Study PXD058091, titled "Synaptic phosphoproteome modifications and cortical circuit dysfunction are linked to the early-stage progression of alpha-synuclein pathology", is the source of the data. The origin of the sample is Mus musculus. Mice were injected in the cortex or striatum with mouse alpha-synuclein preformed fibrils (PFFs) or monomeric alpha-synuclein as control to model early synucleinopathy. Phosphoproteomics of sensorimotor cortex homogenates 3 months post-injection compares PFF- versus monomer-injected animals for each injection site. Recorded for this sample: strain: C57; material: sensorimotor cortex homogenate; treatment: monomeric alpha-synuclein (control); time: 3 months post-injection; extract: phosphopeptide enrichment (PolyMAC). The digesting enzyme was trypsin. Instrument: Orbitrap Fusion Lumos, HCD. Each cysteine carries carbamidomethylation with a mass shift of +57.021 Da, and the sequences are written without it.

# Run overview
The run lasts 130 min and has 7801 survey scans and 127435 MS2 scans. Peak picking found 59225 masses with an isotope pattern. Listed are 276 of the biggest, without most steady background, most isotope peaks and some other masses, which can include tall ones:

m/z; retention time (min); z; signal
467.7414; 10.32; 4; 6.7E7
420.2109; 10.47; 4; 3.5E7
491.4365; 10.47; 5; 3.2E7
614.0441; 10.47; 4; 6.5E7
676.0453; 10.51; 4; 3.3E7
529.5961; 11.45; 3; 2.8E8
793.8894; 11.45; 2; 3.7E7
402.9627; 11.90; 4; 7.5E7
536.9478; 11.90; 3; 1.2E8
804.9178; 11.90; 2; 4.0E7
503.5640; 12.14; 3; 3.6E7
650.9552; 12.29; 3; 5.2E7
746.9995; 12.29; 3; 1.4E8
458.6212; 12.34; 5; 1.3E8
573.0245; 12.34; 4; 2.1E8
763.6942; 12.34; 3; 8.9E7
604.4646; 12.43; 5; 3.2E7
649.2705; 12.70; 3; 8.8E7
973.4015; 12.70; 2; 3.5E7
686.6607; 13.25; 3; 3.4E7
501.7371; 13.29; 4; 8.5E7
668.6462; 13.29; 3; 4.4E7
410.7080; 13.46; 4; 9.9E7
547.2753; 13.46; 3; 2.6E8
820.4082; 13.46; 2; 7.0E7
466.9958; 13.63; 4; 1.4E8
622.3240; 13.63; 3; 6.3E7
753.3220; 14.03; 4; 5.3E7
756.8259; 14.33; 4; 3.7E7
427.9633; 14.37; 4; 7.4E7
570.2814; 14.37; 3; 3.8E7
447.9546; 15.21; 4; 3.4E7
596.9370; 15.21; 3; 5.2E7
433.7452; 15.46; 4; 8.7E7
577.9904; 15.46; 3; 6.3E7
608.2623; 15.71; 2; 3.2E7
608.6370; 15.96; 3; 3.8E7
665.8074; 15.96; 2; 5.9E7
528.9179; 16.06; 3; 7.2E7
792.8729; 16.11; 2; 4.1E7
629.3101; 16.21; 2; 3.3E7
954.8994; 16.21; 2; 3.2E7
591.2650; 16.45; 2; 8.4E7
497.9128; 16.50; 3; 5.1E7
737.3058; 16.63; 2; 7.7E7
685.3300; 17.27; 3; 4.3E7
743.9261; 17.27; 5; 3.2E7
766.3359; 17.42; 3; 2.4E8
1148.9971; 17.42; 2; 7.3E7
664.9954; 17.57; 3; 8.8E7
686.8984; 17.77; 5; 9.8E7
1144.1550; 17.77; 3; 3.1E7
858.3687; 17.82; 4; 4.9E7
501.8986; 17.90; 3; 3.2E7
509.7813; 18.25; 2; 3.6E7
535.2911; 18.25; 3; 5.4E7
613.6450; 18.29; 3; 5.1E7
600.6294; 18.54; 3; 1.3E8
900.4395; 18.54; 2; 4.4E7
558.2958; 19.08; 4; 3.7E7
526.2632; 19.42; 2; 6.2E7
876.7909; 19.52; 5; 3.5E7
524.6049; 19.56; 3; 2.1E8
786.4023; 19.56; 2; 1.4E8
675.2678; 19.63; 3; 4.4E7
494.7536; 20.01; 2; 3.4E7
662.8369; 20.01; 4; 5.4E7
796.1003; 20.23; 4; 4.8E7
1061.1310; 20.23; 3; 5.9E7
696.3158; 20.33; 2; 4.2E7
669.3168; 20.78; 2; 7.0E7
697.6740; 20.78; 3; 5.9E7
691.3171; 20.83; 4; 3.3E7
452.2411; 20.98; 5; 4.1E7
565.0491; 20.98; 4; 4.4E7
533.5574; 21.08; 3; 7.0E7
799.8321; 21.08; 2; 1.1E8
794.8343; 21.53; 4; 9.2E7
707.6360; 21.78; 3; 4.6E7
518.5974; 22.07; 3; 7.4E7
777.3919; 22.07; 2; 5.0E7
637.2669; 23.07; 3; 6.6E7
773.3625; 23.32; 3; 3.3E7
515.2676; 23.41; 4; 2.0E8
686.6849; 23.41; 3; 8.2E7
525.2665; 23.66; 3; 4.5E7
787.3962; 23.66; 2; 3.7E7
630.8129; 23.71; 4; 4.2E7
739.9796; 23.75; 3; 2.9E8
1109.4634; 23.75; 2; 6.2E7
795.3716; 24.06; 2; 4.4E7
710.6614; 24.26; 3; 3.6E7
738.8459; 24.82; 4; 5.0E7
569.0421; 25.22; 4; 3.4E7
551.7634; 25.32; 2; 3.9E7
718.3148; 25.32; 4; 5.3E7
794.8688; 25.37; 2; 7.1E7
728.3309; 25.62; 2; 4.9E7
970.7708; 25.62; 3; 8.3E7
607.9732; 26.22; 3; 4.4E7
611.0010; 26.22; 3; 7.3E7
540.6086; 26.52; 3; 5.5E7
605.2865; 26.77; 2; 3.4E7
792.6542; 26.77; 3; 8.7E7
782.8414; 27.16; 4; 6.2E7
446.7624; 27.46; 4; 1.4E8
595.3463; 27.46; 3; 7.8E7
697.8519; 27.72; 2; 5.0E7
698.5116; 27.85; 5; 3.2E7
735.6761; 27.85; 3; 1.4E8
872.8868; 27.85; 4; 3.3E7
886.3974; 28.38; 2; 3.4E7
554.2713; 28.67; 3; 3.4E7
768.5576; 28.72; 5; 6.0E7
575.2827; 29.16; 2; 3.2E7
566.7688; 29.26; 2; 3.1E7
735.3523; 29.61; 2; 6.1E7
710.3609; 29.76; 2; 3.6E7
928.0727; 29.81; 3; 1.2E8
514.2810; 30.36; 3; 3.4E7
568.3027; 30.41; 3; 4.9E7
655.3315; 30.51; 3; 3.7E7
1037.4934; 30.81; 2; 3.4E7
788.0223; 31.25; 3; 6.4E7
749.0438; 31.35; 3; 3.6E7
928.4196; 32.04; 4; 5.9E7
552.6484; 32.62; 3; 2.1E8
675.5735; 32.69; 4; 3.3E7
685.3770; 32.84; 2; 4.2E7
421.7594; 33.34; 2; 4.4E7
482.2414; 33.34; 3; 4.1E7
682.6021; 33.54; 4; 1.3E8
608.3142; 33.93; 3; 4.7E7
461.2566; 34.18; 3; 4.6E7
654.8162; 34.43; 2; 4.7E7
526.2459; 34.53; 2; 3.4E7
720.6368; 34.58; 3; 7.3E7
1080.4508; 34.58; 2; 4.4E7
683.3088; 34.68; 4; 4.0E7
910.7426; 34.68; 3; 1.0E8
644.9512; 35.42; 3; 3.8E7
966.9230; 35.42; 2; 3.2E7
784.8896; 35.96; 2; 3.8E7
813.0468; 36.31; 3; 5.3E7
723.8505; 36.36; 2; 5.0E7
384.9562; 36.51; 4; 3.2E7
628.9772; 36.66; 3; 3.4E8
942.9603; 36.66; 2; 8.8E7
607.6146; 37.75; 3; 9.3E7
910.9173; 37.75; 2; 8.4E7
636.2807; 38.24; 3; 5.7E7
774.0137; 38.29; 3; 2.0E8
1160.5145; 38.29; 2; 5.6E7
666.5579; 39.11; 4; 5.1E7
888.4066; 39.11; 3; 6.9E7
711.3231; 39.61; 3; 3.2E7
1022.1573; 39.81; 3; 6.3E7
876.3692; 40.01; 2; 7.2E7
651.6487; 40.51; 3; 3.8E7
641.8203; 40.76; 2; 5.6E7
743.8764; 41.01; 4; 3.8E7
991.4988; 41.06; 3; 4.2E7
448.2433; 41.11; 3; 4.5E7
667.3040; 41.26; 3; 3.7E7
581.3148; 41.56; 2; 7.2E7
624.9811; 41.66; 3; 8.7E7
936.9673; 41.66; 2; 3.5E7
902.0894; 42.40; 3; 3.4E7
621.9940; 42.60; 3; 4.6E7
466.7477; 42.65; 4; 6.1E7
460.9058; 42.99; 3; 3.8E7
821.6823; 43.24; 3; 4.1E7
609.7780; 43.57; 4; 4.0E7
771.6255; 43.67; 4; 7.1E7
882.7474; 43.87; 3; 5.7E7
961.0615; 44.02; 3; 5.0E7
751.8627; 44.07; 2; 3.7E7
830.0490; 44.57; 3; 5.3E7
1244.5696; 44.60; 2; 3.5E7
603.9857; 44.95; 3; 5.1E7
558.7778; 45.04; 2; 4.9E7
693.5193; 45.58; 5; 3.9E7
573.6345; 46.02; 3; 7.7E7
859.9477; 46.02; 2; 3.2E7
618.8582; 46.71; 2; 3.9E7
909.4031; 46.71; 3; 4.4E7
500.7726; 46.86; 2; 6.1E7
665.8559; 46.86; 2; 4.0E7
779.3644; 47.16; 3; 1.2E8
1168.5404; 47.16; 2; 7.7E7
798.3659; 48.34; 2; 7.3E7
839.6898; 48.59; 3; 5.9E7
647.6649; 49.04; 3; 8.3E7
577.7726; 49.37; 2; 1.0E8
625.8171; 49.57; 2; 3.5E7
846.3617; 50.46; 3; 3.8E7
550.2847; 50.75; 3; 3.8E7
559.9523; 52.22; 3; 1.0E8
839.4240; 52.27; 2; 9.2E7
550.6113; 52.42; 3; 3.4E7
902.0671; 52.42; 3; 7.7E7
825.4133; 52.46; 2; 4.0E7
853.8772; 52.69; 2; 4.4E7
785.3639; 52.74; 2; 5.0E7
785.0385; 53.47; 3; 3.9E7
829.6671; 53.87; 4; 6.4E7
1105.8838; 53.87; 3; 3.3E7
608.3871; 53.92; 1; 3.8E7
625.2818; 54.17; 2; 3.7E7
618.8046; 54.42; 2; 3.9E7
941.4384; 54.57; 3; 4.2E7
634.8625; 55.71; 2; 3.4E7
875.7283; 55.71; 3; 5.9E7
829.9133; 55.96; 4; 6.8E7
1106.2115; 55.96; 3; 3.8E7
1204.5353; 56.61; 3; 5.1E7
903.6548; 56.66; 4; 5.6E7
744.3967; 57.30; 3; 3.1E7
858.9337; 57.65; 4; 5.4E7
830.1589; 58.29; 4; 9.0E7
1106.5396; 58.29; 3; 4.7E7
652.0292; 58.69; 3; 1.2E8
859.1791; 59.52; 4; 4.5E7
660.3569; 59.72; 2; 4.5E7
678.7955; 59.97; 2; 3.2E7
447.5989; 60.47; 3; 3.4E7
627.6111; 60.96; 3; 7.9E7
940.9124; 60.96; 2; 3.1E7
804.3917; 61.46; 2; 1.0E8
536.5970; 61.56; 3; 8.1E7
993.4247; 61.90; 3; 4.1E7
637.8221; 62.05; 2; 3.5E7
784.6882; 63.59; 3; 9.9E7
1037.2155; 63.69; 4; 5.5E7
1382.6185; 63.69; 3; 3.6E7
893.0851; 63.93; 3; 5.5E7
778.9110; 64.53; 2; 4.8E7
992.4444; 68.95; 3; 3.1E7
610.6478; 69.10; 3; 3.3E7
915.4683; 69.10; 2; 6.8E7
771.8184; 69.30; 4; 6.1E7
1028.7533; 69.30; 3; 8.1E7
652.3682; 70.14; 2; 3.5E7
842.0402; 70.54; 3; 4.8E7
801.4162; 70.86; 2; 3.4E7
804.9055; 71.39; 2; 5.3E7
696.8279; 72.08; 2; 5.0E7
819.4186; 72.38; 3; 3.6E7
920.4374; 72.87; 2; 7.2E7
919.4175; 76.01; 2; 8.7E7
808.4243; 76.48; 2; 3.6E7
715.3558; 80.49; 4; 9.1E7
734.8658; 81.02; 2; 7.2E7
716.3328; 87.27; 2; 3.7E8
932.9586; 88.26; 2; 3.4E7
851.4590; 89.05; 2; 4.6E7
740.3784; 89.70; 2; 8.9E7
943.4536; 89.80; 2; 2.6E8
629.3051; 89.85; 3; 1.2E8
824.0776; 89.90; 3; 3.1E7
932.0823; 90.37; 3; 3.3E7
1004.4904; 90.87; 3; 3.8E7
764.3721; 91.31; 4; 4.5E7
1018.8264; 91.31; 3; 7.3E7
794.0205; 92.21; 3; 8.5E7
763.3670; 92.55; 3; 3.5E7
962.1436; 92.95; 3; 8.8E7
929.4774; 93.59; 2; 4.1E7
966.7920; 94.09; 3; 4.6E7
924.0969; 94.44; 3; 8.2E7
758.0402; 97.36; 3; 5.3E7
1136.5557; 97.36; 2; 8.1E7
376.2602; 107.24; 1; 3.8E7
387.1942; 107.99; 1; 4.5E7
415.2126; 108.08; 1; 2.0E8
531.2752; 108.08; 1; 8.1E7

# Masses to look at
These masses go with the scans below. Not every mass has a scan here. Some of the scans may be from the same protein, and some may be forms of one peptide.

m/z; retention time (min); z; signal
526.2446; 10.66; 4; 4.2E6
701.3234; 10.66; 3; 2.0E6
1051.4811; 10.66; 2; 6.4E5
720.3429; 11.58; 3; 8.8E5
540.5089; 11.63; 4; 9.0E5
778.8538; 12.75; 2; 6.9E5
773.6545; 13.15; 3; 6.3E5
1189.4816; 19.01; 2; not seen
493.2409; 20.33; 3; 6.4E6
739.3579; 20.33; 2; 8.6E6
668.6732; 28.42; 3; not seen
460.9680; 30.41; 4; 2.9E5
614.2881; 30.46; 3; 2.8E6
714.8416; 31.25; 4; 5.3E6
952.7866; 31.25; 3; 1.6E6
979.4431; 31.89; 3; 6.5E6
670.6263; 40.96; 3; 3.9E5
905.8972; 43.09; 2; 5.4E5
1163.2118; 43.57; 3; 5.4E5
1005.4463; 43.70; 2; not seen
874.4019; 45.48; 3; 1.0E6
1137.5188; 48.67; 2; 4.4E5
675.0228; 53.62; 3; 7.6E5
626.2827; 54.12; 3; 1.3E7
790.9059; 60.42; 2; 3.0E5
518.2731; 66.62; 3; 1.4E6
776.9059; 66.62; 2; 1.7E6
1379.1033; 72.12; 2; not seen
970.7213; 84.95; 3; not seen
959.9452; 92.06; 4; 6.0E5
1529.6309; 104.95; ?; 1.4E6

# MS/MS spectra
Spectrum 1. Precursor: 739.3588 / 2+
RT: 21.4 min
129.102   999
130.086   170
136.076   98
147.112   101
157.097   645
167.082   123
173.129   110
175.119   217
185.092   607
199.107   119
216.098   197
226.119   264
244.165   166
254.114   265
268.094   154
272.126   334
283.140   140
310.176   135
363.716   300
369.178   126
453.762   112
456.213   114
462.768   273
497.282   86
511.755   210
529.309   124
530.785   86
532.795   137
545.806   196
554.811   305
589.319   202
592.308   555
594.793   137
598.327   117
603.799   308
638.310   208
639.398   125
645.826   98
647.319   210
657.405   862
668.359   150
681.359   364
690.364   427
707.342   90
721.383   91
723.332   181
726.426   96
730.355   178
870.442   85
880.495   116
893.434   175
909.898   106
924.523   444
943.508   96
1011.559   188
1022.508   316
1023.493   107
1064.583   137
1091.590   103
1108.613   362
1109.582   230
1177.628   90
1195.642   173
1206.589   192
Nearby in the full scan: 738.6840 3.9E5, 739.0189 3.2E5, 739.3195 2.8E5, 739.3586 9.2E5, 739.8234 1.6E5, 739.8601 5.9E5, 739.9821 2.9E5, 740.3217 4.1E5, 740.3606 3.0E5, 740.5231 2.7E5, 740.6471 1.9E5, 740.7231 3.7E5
What each peak is: 147.11 is y1 +K, 657.41 is y6, 1022.51 is y9 +PTS(+79.97), 511.76 is y9++, 1206.59 is y11 +PS, 603.80 is y11++, 647.32 is y12++ +S, 185.09 is b2 +SP, 272.13 is b3 +S, 369.18 is b4 +P, 456.21 is b5 +S, 129.10 is y1-H2O, 130.09 is y1-NH3, 639.40 is y6-H2O, 726.43 is y7-H3PO4, 363.72 is y7-H3PO4++, 924.52 is y9-H3PO4, 462.77 is y9-H3PO4++, 1011.56 is y10-H3PO4, 1108.61 is y11-H3PO4, 554.81 is y11-H3PO4++, 594.79 is y11-H2O++, 1195.64 is y12-H3PO4, 598.33 is y12-H3PO4++, 638.31 is y12-H2O++, 167.08 is b2-H2O, 254.11 is b3-H2O, 723.33 is b8-H3PO4, 157.10 is a2, 690.36 is precursor-H3PO4++, 730.36 is precursor-H2O++, 199.11 is internal-PT
Call: SPSPSPTS(+79.97)PGSLRK (almost certain, 98%)

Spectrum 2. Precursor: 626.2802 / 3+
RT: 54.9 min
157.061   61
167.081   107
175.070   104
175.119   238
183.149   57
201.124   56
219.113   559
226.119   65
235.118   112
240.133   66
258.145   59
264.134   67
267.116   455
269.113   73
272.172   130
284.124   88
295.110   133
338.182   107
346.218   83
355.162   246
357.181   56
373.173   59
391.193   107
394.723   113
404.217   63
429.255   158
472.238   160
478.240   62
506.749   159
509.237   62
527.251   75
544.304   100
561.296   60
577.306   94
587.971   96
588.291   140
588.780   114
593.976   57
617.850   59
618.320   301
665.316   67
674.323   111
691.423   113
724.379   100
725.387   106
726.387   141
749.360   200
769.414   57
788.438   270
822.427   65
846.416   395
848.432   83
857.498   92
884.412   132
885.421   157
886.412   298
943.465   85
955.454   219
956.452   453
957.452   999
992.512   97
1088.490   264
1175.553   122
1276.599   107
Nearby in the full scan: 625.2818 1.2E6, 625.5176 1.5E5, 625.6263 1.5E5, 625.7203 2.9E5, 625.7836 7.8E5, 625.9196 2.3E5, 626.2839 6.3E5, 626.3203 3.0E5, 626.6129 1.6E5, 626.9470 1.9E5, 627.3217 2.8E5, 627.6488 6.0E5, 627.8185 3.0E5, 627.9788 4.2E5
What each peak is: 175.12 is y1 +R, 391.19 is y3 +SE, 561.30 is y5 +AV, 618.32 is y6 +G, 749.36 is y7 +M, 846.42 is y8 +P, 943.47 is y9 +P, 472.24 is y9++, 175.07 is b2 +SS, 506.75 is y10-H3PO4++, 1175.55 is y11-H3PO4, 1276.60 is y12-H3PO4, 674.32 is y13-H3PO4++, 157.06 is b2-H2O, 240.13 is internal-SGL-H2O, 258.15 is internal-SGL
Call: SSSGLATYS(+79.97)PPMGAVSER (almost certain, 98%)

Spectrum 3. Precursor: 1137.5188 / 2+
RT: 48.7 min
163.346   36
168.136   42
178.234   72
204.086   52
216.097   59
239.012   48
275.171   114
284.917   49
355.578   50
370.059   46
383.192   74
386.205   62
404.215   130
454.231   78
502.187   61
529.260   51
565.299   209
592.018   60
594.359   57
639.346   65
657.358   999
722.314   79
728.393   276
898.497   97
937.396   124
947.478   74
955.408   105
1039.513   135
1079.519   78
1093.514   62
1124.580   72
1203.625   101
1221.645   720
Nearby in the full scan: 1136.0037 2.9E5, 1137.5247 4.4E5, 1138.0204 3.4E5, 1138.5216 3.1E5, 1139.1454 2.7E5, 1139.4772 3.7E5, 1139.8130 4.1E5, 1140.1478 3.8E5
What each peak is: 275.17 is y3 +AGK, 404.22 is y4 +E, 657.36 is y7 +PGV, 728.39 is y8 +A, 898.50 is y10 +GL, 1124.58 is y12 +PE, 1221.65 is y13 +P, 216.10 is b2 +SQ, 502.19 is b6, 386.21 is y4-H2O, 639.35 is y7-H2O, 1203.63 is y13-H2O, 955.41 is b11-H3PO4, 383.19 is internal-PGVE, 454.23 is internal-PGVEA, 565.30 is internal-PPEGLA
Call: SQGGGDSVS(+79.97)PTPPEGLAPGVEAGK (more likely than not, 65%); alternatively SQGGGDSVSPT(+79.97)PPEGLAPGVEAGK (less likely, 15%); alternatively SQGGGDS(+79.97)VSPTPPEGLAPGVEAGK (less likely, 10%)
Same sequence; the site is what is uncertain.

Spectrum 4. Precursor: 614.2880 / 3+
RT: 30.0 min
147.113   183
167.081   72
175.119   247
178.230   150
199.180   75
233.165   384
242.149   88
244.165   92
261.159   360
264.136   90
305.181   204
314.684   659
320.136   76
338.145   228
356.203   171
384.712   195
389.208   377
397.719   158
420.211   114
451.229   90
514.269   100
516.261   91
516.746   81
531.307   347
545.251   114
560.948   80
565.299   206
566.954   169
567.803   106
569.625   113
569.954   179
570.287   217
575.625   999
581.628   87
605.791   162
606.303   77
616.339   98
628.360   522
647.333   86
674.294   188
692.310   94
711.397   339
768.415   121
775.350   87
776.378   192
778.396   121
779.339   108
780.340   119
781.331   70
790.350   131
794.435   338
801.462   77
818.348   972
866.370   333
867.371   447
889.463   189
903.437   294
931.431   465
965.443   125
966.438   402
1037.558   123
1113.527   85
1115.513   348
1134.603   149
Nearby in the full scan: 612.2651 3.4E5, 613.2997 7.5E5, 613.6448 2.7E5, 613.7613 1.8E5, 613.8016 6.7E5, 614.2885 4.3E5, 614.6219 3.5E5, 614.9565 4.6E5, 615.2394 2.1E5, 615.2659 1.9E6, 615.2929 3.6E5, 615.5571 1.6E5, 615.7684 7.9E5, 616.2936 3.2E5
What each peak is: 175.12 is y1 +R, 531.31 is y4 +PKM, 628.36 is y5 +P, 314.68 is y5++, 545.25 is b4, 674.29 is b5 +E, 818.35 is b7 +SG, 931.43 is b8 +I, 516.75 is b9++ +T, 711.40 is y6-H3PO4, 356.20 is y6-H3PO4++, 1115.51 is b10-H3PO4, 790.35 is a7, 903.44 is a8, 581.63 is precursor-H3PO4+++
Call: RQEMESGITT(+79.97)PPKMR (almost certain, 99%)
Likely also present: LFVSGACDASAK, charge 2, m/z 613.30; its peaks: 147.11 is y1, 261.16 is b2, 305.18 is y3, 779.34 is y8, 866.37 is y9, 965.44 is y10

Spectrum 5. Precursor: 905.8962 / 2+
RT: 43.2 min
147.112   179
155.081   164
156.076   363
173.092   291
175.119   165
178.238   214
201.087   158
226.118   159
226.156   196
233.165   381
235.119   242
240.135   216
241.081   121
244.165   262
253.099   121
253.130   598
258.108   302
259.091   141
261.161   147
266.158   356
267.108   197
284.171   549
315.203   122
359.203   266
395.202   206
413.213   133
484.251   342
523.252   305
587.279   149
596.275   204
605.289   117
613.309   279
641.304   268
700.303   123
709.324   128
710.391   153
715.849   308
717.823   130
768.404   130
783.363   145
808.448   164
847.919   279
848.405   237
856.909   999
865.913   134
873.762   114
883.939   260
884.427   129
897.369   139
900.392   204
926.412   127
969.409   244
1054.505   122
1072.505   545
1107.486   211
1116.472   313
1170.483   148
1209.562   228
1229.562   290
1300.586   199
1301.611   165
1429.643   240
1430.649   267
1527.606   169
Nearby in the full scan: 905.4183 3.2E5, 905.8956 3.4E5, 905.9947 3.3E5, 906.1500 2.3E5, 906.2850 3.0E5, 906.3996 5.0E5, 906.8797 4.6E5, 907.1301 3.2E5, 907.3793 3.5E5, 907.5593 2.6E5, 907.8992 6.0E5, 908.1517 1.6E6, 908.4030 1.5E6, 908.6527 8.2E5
What each peak is: 147.11 is y1 +K, 284.17 is y2 +H, 413.21 is y3 +E, 484.25 is y4 +A, 1170.48 is y10, 261.16 is b2 +FL, 641.30 is b5 +QDH, 1527.61 is b13, 395.20 is y3-H2O, 1072.51 is y10-H3PO4, 1209.56 is y11-H3PO4, 605.29 is y11-H3PO4++, 783.36 is y14-H3PO4++, 969.41 is b9-H3PO4, 1116.47 is b10-H3PO4, 1229.56 is b11-H3PO4, 1300.59 is b12-H3PO4, 1429.64 is b13-H3PO4, 233.17 is a2, 613.31 is a5, 856.91 is precursor-H3PO4++, 173.09 is internal-AE-CO, 201.09 is internal-AE, 267.11 is internal-EH, 1430.65 is b13-H3PO4 iso1
Call: FLQDHGSDS(+79.97)FLAEHK (highly likely, 90%); alternatively FLQDHGS(+79.97)DSFLAEHK (less likely, 10%)
Same sequence; the site is what is uncertain.

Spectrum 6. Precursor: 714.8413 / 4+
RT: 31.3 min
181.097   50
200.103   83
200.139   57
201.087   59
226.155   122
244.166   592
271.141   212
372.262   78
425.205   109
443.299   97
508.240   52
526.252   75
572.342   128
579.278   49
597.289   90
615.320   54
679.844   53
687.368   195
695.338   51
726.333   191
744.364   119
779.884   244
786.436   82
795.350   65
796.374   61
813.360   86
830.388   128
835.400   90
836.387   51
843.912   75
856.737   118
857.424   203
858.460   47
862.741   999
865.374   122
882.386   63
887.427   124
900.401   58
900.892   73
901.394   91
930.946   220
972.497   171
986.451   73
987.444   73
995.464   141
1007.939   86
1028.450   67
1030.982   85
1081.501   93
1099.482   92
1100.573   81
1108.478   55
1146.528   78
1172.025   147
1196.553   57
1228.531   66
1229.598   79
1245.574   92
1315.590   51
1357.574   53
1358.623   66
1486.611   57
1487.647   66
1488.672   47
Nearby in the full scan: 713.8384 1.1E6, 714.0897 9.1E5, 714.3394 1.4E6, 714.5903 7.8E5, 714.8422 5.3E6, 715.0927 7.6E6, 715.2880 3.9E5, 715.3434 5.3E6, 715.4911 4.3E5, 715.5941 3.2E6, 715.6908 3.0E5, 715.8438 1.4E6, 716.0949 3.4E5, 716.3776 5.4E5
What each peak is: 244.17 is y2 +PK, 372.26 is y3 +K, 443.30 is y4 +A, 572.34 is y5 +E, 687.37 is y6 +D, 786.44 is y7 +V, 972.50 is y9 +DA, 615.32 is y11++ +EK, 679.84 is y12++ +E, 744.36 is y13++ +E, 779.88 is y14++ +A, 843.91 is y15++ +Q, 887.43 is y16++ +S, 930.95 is y17++ +S, 995.46 is y18++ +E, 1030.98 is y19++ +A, 1081.50 is y20++ +T, 1196.55 is y22++ +TE, 830.39 is y23+++ +P, 862.74 is y24+++ +P, 271.14 is b3 +AAQ, 695.34 is b7, 796.37 is b8 +T, 226.16 is y2-H2O, 835.40 is y15-NH3++, 986.45 is y18-H2O++, 200.10 is internal-AQ, 200.14 is internal-AK, 201.09 is internal-AE, 425.21 is internal-PPTE, 526.25 is internal-PPTET, 597.29 is internal-PPTETA
Call: AAQPPTETAESSQAEEEKDAVDEAKPK (almost certain, 99%)

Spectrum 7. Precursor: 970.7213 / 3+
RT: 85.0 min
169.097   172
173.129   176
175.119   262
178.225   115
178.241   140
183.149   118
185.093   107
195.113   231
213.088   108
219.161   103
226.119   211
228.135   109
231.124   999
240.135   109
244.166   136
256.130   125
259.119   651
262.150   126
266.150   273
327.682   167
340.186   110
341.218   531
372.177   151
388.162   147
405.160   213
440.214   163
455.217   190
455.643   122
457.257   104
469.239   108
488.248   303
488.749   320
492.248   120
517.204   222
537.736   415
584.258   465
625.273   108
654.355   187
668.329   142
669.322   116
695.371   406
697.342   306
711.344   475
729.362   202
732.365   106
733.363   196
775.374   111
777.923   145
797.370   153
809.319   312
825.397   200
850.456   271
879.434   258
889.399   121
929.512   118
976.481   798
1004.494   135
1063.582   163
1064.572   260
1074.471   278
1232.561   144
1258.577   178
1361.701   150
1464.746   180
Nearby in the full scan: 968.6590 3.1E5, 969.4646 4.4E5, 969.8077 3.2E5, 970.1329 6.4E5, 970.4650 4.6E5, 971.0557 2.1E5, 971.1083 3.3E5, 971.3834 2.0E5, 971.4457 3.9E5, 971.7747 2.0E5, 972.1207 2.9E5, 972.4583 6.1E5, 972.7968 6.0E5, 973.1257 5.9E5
What each peak is: no ion series assigned
Call: unassigned

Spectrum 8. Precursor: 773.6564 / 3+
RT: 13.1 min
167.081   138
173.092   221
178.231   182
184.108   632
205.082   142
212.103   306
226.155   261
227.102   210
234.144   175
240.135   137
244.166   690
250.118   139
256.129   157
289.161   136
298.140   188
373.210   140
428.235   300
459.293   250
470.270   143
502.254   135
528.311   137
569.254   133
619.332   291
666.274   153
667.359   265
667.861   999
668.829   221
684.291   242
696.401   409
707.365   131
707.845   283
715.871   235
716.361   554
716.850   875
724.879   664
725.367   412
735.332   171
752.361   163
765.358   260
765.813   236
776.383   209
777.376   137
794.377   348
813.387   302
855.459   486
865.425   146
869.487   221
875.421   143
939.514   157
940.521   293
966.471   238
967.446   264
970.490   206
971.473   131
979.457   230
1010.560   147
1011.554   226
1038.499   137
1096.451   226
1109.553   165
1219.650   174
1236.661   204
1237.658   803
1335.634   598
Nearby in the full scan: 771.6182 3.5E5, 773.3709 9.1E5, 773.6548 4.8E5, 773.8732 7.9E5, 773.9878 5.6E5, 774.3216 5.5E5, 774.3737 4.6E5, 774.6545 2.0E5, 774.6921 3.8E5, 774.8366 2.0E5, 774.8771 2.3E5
What each peak is: 244.17 is y2 +PK, 373.21 is y3 +E, 502.25 is y4 +E, 855.46 is y8, 428.24 is y8++, 970.49 is y9 +D, 173.09 is b2 +AT, 226.16 is y2-H2O, 776.38 is y15-H3PO4++, 256.13 is b3-H2O
Call: ATTDNS(+79.97)PS(+79.97)SKAEDGPAKEEPK (about even, 45%); alternatively ATTDNS(+79.97)PSS(+79.97)KAEDGPAKEEPK (less likely, 30%); alternatively other (less likely, 25%)
Same sequence; the site is what is uncertain.

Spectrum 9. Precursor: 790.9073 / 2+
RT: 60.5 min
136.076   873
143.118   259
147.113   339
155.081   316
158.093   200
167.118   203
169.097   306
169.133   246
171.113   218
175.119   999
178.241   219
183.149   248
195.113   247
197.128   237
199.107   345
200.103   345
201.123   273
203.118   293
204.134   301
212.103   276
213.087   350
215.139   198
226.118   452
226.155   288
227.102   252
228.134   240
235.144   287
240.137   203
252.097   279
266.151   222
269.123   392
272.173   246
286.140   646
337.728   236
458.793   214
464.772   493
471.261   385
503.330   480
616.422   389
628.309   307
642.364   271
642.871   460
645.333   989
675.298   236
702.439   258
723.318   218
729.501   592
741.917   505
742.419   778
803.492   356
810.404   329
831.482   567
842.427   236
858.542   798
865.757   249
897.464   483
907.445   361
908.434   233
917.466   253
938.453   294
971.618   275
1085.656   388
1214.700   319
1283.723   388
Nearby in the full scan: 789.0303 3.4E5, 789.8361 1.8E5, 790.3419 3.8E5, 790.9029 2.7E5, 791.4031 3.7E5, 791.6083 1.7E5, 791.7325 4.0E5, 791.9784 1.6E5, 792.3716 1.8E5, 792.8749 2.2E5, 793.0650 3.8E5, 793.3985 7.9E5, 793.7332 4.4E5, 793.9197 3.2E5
What each peak is: 175.12 is y1 +R, 503.33 is y4 +SLK, 616.42 is y5 +L, 729.50 is y6 +L, 858.54 is y7 +E, 971.62 is y8 +L, 1085.66 is y9 +N, 1214.70 is y10 +E, 200.10 is b2 +AQ, 158.09 is y1-NH3, 1283.72 is y11-H3PO4, 642.36 is y11-H3PO4++, 269.12 is b3-H3PO4, 741.92 is precursor-H3PO4++, 742.42 is precursor-H3PO4++ iso1
Call: AQS(+79.97)ENLELLSLKR (almost certain, 99%)

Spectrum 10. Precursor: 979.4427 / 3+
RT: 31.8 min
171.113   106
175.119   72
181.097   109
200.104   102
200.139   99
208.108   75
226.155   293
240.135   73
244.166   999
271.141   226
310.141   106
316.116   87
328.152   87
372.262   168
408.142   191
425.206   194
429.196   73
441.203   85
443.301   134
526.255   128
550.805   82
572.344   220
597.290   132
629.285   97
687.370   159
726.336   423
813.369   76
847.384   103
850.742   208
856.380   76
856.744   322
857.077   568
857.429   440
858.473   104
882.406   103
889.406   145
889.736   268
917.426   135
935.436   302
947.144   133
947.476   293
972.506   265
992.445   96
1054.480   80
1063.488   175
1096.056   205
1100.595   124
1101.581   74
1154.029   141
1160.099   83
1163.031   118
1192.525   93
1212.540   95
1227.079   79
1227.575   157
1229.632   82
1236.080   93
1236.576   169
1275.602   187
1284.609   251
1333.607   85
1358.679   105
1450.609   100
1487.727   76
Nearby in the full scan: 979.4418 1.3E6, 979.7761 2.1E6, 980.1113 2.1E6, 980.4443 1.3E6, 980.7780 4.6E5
What each peak is: 244.17 is y2 +PK, 372.26 is y3 +K, 443.30 is y4 +A, 572.34 is y5 +E, 687.37 is y6 +D, 972.51 is y9 +DAV, 1100.60 is y10 +K, 550.81 is y10++, 1229.63 is y11 +E, 1358.68 is y12 +E, 1487.73 is y13 +E, 1333.61 is y24++, 271.14 is b3 +AAQ, 226.16 is y2-H2O, 1236.08 is y23-H3PO4++, 1284.61 is y24-H3PO4++, 310.14 is internal-PTE-H2O, 316.12 is internal-DEA, 328.15 is internal-PTE, 425.21 is internal-PPTE, 429.20 is internal-PTET, 526.26 is internal-PPTET, 597.29 is internal-PPTETA, 1236.58 is y23-H3PO4++ iso1
Call: AAQPPTETAESS(+79.97)QAEEEKDAVDEAKPK (less likely, 30%); alternatively AAQPPTETAES(+79.97)SQAEEEKDAVDEAKPK (less likely, 25%); alternatively AAQPPT(+79.97)ETAESSQAEEEKDAVDEAKPK (less likely, 20%); alternatively AAQPPTET(+79.97)AESSQAEEEKDAVDEAKPK (less likely, 15%)
Same sequence; the site is what is uncertain.

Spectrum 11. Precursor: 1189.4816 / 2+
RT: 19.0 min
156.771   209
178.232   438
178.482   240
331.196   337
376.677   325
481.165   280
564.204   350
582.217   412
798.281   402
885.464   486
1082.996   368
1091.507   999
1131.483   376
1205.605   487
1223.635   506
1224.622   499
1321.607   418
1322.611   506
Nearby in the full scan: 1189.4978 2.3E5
What each peak is: 331.20 is y3 +PSK, 885.46 is y8, 1321.61 is y12, 1223.64 is y12-H3PO4, 1322.61 is y12 iso1
Call: EGDGS(+79.97)ATTDAAPATS(+79.97)PKAEEPSK as its M+1 isotope (less likely, 25%); alternatively EGDGSAT(+79.97)TDAAPATS(+79.97)PKAEEPSK as its M+1 isotope (less likely, 15%); alternatively EGDGSATT(+79.97)DAAPATS(+79.97)PKAEEPSK as its M+1 isotope (less likely, 15%); alternatively other (about even, 45%)
Same sequence; the site is what is uncertain.

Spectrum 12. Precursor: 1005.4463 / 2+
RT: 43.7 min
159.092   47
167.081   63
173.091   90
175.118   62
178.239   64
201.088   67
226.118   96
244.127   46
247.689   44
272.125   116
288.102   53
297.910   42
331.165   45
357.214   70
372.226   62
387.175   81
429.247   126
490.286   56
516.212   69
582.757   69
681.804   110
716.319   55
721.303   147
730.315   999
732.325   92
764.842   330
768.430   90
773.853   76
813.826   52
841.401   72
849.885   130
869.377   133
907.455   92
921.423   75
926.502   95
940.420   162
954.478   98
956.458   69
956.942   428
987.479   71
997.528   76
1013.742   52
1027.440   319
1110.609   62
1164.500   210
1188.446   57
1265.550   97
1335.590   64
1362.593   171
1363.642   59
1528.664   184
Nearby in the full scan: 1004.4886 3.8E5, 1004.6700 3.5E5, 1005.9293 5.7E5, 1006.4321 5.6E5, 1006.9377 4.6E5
What each peak is: 175.12 is y1 +R, 732.33 is y5, 869.38 is y6 +H, 940.42 is y7 +A, 1027.44 is y8 +S, 1164.50 is y9 +H, 582.76 is y9++, 1265.55 is y10 +T, 1362.59 is y11 +P, 681.80 is y11++, 813.83 is y13++ +PS(+79.97), 716.32 is y12-H3PO4++, 1528.66 is y13-H3PO4, 764.84 is y13-H3PO4++, 849.89 is y15-H3PO4++, 956.46 is precursor-H3PO4++
Call: VNGLPS(+79.97)PTHSAHCSFYR (highly likely, 90%)

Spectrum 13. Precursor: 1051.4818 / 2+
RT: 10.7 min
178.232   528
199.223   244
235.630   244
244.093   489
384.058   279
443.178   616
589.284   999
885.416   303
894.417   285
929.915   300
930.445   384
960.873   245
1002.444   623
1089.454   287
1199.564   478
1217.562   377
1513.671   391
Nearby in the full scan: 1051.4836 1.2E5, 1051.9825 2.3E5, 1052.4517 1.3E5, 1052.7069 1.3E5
What each peak is: 589.28 is y5, 1089.45 is y11, 1217.56 is y12 +K, 894.42 is y17++, 244.09 is b3 +AGD, 1199.56 is b12, 1513.67 is b16, 885.42 is y17-H2O++, 443.18 is internal-PSEE
Call: AGDAPSEEKKGEGDAAPSEEK (highly likely, 90%)

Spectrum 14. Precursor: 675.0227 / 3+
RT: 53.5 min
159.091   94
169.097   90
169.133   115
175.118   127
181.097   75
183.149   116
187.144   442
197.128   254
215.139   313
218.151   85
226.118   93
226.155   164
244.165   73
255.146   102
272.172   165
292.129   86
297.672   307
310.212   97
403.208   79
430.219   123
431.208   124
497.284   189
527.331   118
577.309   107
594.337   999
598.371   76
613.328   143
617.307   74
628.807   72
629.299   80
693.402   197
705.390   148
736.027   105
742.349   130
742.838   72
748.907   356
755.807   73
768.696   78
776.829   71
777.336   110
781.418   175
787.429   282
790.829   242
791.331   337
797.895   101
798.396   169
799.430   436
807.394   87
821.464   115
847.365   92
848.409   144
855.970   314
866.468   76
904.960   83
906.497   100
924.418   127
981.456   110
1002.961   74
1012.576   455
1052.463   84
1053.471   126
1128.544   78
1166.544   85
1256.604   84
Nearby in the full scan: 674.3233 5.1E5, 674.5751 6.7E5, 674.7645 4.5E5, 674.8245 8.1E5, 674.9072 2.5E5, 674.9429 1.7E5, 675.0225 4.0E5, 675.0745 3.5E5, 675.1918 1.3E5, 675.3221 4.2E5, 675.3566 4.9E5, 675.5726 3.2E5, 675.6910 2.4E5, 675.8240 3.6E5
What each peak is: 218.15 is y2 +AK, 787.43 is y8, 1012.58 is y10 +PK, 797.90 is y15++, 904.96 is y17++ +LT, 215.14 is b2 +LT, 748.91 is y15-H3PO4++, 799.43 is y16-H3PO4++, 855.97 is y17-H3PO4++, 906.50 is y18-H3PO4++, 197.13 is b2-H2O, 310.21 is b3-H2O, 705.39 is b14-H3PO4++, 187.14 is a2, 798.40 is y15++ iso1
Call: LTLTSS(+79.97)QSLPKPSSQGLAK (about even, 50%); alternatively LTLTSSQS(+79.97)LPKPSSQGLAK (about even, 40%)
Same sequence; the site is what is uncertain.

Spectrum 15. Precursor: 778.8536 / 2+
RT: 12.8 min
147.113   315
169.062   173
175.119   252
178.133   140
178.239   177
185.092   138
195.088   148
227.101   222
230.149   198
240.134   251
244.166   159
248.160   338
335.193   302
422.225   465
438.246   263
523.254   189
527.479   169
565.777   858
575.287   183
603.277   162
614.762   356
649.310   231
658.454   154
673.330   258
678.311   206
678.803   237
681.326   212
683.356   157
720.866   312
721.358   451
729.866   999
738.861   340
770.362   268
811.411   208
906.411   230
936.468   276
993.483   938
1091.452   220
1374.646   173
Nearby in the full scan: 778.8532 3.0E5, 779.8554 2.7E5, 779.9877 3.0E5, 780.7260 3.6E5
What each peak is: 147.11 is y1 +K, 248.16 is y2 +T, 335.19 is y3 +S, 422.23 is y4 +S, 1091.45 is y11, 614.76 is y12++ +H, 678.80 is y13++ +Q, 523.25 is b5, 230.15 is y2-H2O, 936.47 is y10-H3PO4, 993.48 is y11-H3PO4, 565.78 is y12-H3PO4++, 673.33 is y14-H3PO4++, 649.31 is b7-H3PO4, 729.87 is precursor-H3PO4++, 195.09 is internal-HG
Call: ISQHGGS(+79.97)STSLSSTK (about even, 40%); alternatively ISQHGGSS(+79.97)TSLSSTK (less likely, 30%); alternatively ISQHGGSST(+79.97)SLSSTK (less likely, 15%); alternatively ISQHGGSSTS(+79.97)LSSTK (less likely, 15%)
Same sequence; the site is what is uncertain.

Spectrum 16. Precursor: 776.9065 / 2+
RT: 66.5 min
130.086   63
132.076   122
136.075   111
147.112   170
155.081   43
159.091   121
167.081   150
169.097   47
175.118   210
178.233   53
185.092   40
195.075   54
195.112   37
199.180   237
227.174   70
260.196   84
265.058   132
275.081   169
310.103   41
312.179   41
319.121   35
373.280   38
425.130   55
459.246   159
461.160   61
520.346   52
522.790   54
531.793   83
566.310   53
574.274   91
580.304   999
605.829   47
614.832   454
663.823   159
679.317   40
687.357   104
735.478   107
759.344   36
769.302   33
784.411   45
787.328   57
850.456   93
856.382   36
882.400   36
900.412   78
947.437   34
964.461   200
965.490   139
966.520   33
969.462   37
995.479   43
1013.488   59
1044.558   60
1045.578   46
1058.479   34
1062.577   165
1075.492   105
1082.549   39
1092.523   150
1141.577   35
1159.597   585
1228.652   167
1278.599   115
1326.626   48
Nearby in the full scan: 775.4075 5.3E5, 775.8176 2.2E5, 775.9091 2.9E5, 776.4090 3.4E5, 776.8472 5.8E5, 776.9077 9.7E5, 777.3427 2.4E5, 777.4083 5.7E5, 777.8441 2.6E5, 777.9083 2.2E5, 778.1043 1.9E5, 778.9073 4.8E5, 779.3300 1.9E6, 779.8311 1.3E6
What each peak is: 147.11 is y1 +K, 260.20 is y2 +L, 373.28 is y3 +L, 520.35 is y4 +F, 735.48 is y6 +SK, 1062.58 is y9 +PDD, 531.79 is y9++, 1326.63 is y11 +PS(+79.97), 663.82 is y11++, 227.17 is b2 +II, 130.09 is y1-NH3, 1044.56 is y9-H2O, 522.79 is y9-H2O++, 566.31 is y10-H3PO4++, 1228.65 is y11-H3PO4, 614.83 is y11-H3PO4++, 1082.55 is b10-H3PO4, 199.18 is a2
Call: IIPS(+79.97)PDDSKFLLK (almost certain, 99%)
Likely also present: NCWQNYLDFHR, charge 2, m/z 776.84; its peaks: 175.12 is y1, 275.08 is b2, 312.18 is y2, 459.25 is y3, 461.16 is b3, 574.27 is y4, 687.36 is y5, 964.46 is y7, 1092.52 is y8, 1278.60 is y9

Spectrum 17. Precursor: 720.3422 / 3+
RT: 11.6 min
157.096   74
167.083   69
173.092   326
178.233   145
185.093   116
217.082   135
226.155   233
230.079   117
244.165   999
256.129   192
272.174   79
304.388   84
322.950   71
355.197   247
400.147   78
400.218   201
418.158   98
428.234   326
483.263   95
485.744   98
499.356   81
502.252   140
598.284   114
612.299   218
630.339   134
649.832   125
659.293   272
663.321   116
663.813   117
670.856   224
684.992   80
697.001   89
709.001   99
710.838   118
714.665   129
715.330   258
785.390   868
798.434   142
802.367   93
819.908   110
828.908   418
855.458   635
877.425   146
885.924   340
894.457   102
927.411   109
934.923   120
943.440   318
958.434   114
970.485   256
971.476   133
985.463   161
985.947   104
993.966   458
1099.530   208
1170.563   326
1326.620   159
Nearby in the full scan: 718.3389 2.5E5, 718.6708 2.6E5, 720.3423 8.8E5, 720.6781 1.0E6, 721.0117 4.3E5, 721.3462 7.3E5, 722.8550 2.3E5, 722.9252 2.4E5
What each peak is: 244.17 is y2 +PK, 502.25 is y4 +EE, 630.34 is y5 +K, 798.43 is y7 +PA, 855.46 is y8 +G, 428.23 is y8++, 970.49 is y9 +D, 485.74 is y9++, 1099.53 is y10 +E, 1170.56 is y11 +A, 649.83 is y12++ +K, 785.39 is y15++ +PSS, 828.91 is y16++ +S, 885.92 is y17++ +N, 943.44 is y18++ +D, 993.97 is y19++ +T, 173.09 is b2 +AT, 958.43 is b19++, 226.16 is y2-H2O, 355.20 is y3-H2O, 819.91 is y16-H2O++, 877.43 is y17-NH3++, 934.92 is y18-NH3++, 985.46 is y19-NH3++, 256.13 is b3-H2O, 714.67 is precursor-NH3+++, 157.10 is internal-SP-CO, 167.08 is internal-SP-H2O, 185.09 is internal-SP, 217.08 is internal-TD, 230.08 is internal-DN, 400.22 is internal-PSSK, 418.16 is internal-TDNS
Call: ATTDNSPSSKAEDGPAKEEPK (almost certain, 99%)

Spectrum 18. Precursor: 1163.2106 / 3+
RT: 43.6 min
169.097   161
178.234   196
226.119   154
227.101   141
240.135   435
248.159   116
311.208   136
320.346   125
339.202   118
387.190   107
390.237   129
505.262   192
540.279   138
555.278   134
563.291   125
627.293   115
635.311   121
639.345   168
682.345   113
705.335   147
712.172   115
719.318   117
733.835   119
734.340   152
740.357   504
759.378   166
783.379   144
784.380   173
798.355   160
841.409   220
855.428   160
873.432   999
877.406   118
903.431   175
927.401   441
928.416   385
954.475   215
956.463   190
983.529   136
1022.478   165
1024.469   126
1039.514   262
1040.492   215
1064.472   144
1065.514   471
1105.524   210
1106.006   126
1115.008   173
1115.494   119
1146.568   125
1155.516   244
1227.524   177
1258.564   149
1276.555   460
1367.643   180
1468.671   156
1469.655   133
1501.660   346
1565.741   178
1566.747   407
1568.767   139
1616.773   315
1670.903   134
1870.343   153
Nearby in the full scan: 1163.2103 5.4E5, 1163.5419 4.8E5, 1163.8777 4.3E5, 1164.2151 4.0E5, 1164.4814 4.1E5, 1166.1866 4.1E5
What each peak is: 248.16 is y2 +TK, 390.24 is y4 +AA, 505.26 is y5 +D, 705.34 is y7 +AE, 873.43 is y9 +PA, 1155.52 is y11 +TT(+79.97), 798.36 is b8, 927.40 is b9 +E, 1024.47 is b10 +P, 733.84 is b14++, 1565.74 is b15 +V, 783.38 is b15++, 855.43 is y9-H2O, 956.46 is y10-H3PO4, 226.12 is internal-GPA, 240.14 is internal-PAA, 339.20 is internal-VPAA, 387.19 is internal-KEE, 540.28 is internal-PKQAD, 555.28 is internal-PAKEE, 639.35 is internal-PKQADV, 734.34 is b14++ iso1
Call: AEDGPAKEEPKQADVPAAVTDAAATT(+79.97)PAAEDAATK (about even, 60%); alternatively AEDGPAKEEPKQADVPAAVT(+79.97)DAAATTPAAEDAATK (less likely, 25%); alternatively other (less likely, 15%)
Same sequence; the site is what is uncertain.

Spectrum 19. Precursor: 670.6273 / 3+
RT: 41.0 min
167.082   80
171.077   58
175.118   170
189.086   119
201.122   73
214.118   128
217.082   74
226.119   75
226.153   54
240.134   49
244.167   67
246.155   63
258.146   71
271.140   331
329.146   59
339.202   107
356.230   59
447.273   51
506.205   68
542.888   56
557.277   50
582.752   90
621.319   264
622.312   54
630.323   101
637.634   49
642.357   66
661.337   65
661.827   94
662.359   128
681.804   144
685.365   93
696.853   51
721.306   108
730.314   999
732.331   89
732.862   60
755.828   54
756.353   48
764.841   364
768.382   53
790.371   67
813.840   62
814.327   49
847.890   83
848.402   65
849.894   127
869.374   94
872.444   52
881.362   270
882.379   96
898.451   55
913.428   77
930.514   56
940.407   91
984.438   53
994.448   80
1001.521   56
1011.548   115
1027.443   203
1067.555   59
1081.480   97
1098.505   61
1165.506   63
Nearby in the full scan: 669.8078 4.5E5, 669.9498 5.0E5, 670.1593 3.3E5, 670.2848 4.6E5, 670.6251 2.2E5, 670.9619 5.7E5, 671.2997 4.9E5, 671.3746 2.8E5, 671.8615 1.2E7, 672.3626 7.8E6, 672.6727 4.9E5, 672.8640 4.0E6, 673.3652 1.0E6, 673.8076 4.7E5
The same neutral mass as scan 12, at another charge, but 3 min earlier. Recurring here: scan 12's y1, y6, y7, y8, y9++, y11++ and y13++.
What each peak is: 175.12 is y1 +R, 869.37 is y6, 940.41 is y7 +A, 1027.44 is y8 +S, 582.75 is y9++ +H, 681.80 is y11++ +PT, 813.84 is y13++ +PS(+79.97), 214.12 is b2 +VN, 271.14 is b3 +G, 764.84 is y13-H3PO4++, 849.89 is y15-H3PO4++
Call: VNGLPS(+79.97)PTHSAHCSFYR (almost certain, 99%)

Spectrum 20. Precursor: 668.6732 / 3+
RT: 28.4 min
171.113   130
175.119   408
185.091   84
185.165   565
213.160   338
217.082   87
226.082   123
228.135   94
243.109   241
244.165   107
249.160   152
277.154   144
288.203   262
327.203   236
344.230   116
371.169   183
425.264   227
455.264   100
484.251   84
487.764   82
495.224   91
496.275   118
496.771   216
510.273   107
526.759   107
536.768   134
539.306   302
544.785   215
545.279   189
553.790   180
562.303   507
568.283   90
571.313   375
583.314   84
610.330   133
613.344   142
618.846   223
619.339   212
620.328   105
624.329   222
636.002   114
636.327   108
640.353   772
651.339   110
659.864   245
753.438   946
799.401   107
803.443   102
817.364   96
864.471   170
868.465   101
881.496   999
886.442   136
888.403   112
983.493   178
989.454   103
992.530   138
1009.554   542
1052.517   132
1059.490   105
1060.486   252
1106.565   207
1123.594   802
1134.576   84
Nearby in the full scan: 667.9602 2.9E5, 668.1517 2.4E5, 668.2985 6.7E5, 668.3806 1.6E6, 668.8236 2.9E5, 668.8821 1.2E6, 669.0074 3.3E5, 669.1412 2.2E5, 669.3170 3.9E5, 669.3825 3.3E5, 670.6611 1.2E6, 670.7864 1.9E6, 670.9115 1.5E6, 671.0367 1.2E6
What each peak is: 175.12 is y1 +R, 613.34 is y5, 799.40 is y7 +AD, 886.44 is y8 +S, 983.49 is y9 +P, 171.11 is b2 +GL, 1052.52 is y10-H3PO4, 526.76 is y10-H3PO4++, 803.44 is y15-H3PO4++
Call: GLESPLKKS(+79.97)PSADSIHTR as its M+1 isotope (highly likely, 90%)

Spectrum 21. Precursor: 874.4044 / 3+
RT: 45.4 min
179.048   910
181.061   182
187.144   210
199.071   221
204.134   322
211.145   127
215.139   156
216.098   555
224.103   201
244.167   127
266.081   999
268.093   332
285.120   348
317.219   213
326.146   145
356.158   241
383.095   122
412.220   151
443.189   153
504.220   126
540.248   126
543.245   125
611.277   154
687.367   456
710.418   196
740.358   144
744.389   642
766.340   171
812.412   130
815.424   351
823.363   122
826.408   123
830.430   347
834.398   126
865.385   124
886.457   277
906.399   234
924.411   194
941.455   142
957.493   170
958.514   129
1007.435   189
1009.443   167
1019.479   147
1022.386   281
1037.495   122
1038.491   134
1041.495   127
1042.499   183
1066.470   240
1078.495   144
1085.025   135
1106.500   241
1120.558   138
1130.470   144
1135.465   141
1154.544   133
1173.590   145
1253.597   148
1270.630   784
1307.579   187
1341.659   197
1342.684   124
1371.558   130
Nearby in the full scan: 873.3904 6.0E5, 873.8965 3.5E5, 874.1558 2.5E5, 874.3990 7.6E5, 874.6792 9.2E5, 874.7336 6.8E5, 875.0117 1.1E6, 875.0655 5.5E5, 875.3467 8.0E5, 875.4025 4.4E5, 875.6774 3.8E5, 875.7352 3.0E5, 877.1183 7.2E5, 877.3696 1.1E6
What each peak is: 204.13 is y2 +GK, 317.22 is y3 +L, 687.37 is y7, 744.39 is y8 +G, 815.42 is y9 +A, 886.46 is y10 +A, 957.49 is y11 +A, 1173.59 is y13 +SE, 1270.63 is y14 +P, 1341.66 is y15 +A, 216.10 is b2 +SQ, 383.10 is b3 +S(+79.97), 1154.54 is y25-H3PO4++, 199.07 is b2-NH3, 285.12 is b3-H3PO4, 356.16 is b4-H3PO4, 443.19 is b5-H3PO4, 1007.44 is b21-H2O++, 326.15 is internal-STH
Call: SQS(+79.97)ASSIDVSTHAPSEAAAGPGSELGK (about even, 45%); alternatively SQSASSIDVS(+79.97)THAPSEAAAGPGSELGK (less likely, 20%); alternatively SQSAS(+79.97)SIDVSTHAPSEAAAGPGSELGK (less likely, 10%); alternatively SQSASS(+79.97)IDVSTHAPSEAAAGPGSELGK (less likely, 10%); alternatively other (less likely, 15%)
Same sequence; the site is what is uncertain.

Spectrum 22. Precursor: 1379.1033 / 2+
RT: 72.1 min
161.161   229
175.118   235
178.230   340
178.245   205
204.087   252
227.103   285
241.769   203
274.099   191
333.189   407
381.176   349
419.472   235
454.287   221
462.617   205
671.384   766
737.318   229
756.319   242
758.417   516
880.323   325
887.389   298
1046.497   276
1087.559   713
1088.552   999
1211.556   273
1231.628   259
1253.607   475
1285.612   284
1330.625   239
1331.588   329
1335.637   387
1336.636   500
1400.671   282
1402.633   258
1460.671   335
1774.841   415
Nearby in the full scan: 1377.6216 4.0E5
What each peak is: 175.12 is y1 +R, 333.19 is y3 +SA, 671.38 is y6 +PQL, 758.42 is y7 +S, 1087.56 is y10 +PTM, 381.18 is b4, 1285.61 is y12-H3PO4, 737.32 is b8-H2O
Call: GPPEGSETMPYIDES(+79.97)PTMSPQLSAR (highly likely, 90%)

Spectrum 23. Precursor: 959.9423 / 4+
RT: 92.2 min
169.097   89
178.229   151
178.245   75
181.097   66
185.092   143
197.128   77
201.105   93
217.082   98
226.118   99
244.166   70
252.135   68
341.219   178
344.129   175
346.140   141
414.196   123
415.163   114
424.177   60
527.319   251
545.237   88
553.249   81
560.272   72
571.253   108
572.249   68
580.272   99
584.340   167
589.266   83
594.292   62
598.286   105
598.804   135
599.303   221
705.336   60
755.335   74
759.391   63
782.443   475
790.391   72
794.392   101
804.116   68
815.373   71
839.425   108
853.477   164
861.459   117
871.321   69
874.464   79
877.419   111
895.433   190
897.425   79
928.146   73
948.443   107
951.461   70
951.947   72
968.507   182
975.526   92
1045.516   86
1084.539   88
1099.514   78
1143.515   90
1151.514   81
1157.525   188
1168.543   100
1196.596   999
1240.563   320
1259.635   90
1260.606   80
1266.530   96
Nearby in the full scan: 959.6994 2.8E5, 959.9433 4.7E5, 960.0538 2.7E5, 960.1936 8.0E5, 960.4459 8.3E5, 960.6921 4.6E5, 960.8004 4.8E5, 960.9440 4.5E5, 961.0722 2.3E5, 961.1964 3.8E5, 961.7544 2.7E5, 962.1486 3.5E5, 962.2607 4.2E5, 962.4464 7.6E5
What each peak is: 527.32 is y5, 584.34 is y6 +G, 782.44 is y8 +PT, 853.48 is y9 +A, 968.51 is y10 +D, 1196.60 is y12 +PM, 598.80 is y12++, 871.32 is b8, 589.27 is b6-H3PO4, 252.14 is internal-PPG, 344.13 is internal-PMD, 414.20 is internal-PSTQ, 415.16 is internal-PMDA, 598.29 is internal-PSPSTQ
Call: TS(+79.97)PSSFPSPSTQPPGPSWTATFDTVPMDAPTGPPVSK (less likely, 20%); alternatively TSPSSFPS(+79.97)PSTQPPGPSWTATFDTVPMDAPTGPPVSK (less likely, 15%); alternatively TSPSS(+79.97)FPSPSTQPPGPSWTATFDTVPMDAPTGPPVSK (less likely, 10%); alternatively TSPS(+79.97)SFPSPSTQPPGPSWTATFDTVPMDAPTGPPVSK (less likely, 5%); alternatively other (about even, 50%)
Same sequence; the site is what is uncertain.

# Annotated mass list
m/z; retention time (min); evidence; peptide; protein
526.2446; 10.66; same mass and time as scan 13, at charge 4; AGDAPSEEKKGEGDAAPSEEK; Gap43
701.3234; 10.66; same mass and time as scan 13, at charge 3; AGDAPSEEKKGEGDAAPSEEK; Gap43
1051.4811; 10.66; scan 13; AGDAPSEEKKGEGDAAPSEEK; Gap43
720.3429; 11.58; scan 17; ATTDNSPSSKAEDGPAKEEPK; Gap43
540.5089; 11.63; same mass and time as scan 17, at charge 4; ATTDNSPSSKAEDGPAKEEPK; Gap43
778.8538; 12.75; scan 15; ISQHGGS(+79.97)STSLSSTK (site uncertain); Dclk1
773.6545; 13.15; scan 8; ATTDNS(+79.97)PS(+79.97)SKAEDGPAKEEPK (only a guess); Gap43, if the peptide is right
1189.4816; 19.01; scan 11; EGDGS(+79.97)ATTDAAPATS(+79.97)PKAEEPSK as its M+1 isotope (only a guess); Gap43, if the peptide is right
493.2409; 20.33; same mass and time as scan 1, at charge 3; SPSPSPTS(+79.97)PGSLRK; Dclk1
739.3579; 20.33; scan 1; SPSPSPTS(+79.97)PGSLRK; Dclk1
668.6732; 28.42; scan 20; GLESPLKKS(+79.97)PSADSIHTR as its M+1 isotope; Inpp5f
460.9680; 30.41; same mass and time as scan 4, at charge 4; RQEMESGITT(+79.97)PPKMR; Nf1
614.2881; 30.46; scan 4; RQEMESGITT(+79.97)PPKMR; Nf1
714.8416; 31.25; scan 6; AAQPPTETAESSQAEEEKDAVDEAKPK; Gap43
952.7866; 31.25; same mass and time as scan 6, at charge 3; AAQPPTETAESSQAEEEKDAVDEAKPK; Gap43
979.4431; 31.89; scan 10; AAQPPTETAESS(+79.97)QAEEEKDAVDEAKPK (site uncertain); Gap43
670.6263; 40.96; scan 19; VNGLPS(+79.97)PTHSAHCSFYR; Dclk1
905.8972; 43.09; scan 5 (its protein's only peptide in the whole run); FLQDHGSDS(+79.97)FLAEHK (site uncertain); Fkbp3 (rests on one peptide)
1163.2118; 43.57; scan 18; AEDGPAKEEPKQADVPAAVTDAAATT(+79.97)PAAEDAATK (site uncertain); Gap43
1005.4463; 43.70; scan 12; VNGLPS(+79.97)PTHSAHCSFYR; Dclk1
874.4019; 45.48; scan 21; SQS(+79.97)ASSIDVSTHAPSEAAAGPGSELGK (site uncertain); Inpp5f
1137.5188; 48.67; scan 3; SQGGGDSVS(+79.97)PTPPEGLAPGVEAGK (site uncertain); Abr
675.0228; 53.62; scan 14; LTLTSS(+79.97)QSLPKPSSQGLAK (site uncertain); Hycc1
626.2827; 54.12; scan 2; SSSGLATYS(+79.97)PPMGAVSER; Nf1
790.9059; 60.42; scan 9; AQS(+79.97)ENLELLSLKR; Hycc1
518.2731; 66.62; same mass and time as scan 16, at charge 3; IIPS(+79.97)PDDSKFLLK; Inpp5f
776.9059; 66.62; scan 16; IIPS(+79.97)PDDSKFLLK; Inpp5f
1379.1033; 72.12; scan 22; GPPEGSETMPYIDES(+79.97)PTMSPQLSAR; Abr
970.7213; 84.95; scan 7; unassigned; -
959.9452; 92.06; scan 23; TS(+79.97)PSSFPSPSTQPPGPSWTATFDTVPMDAPTGPPVSK (only a guess); Ppp6r1, if the peptide is right
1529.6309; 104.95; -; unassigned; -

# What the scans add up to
- Scans 1, 12, 15 and 19: 3 peptides of Serine/threonine-protein kinase DCLK1 (Dclk1, Q9JLM8). These scans cover residues 27-43, 330-343 and 346-360 of its 756 residues.
- Scans 2 and 4: 2 peptides of Neurofibromin (Nf1, Q04690). These scans cover residues 858-875 and 2558-2572 of its 2841 residues.
- Scans 3 and 22: 2 peptides of Active breakpoint cluster region-related protein (Abr, Q5SSL4). These scans cover residues 39-87 of its 859 residues.
- Scans 6, 10, 13, 17 and 18: 4 peptides of Neuromodulin (Gap43, P06837). These scans cover residues 105-125 and 137-208 of its 227 residues. Scans 8 and 11 may belong here too.
- Scans 9 and 14: 2 peptides of Hyccin (Hycc1, Q6P9N1). These scans cover residues 413-444 of its 521 residues.
- Scans 16, 20 and 21: 3 peptides of Phosphatidylinositide phosphatase SAC2 (Inpp5f, Q8CDA1). These scans cover residues 120-132 and 906-950 of its 1132 residues.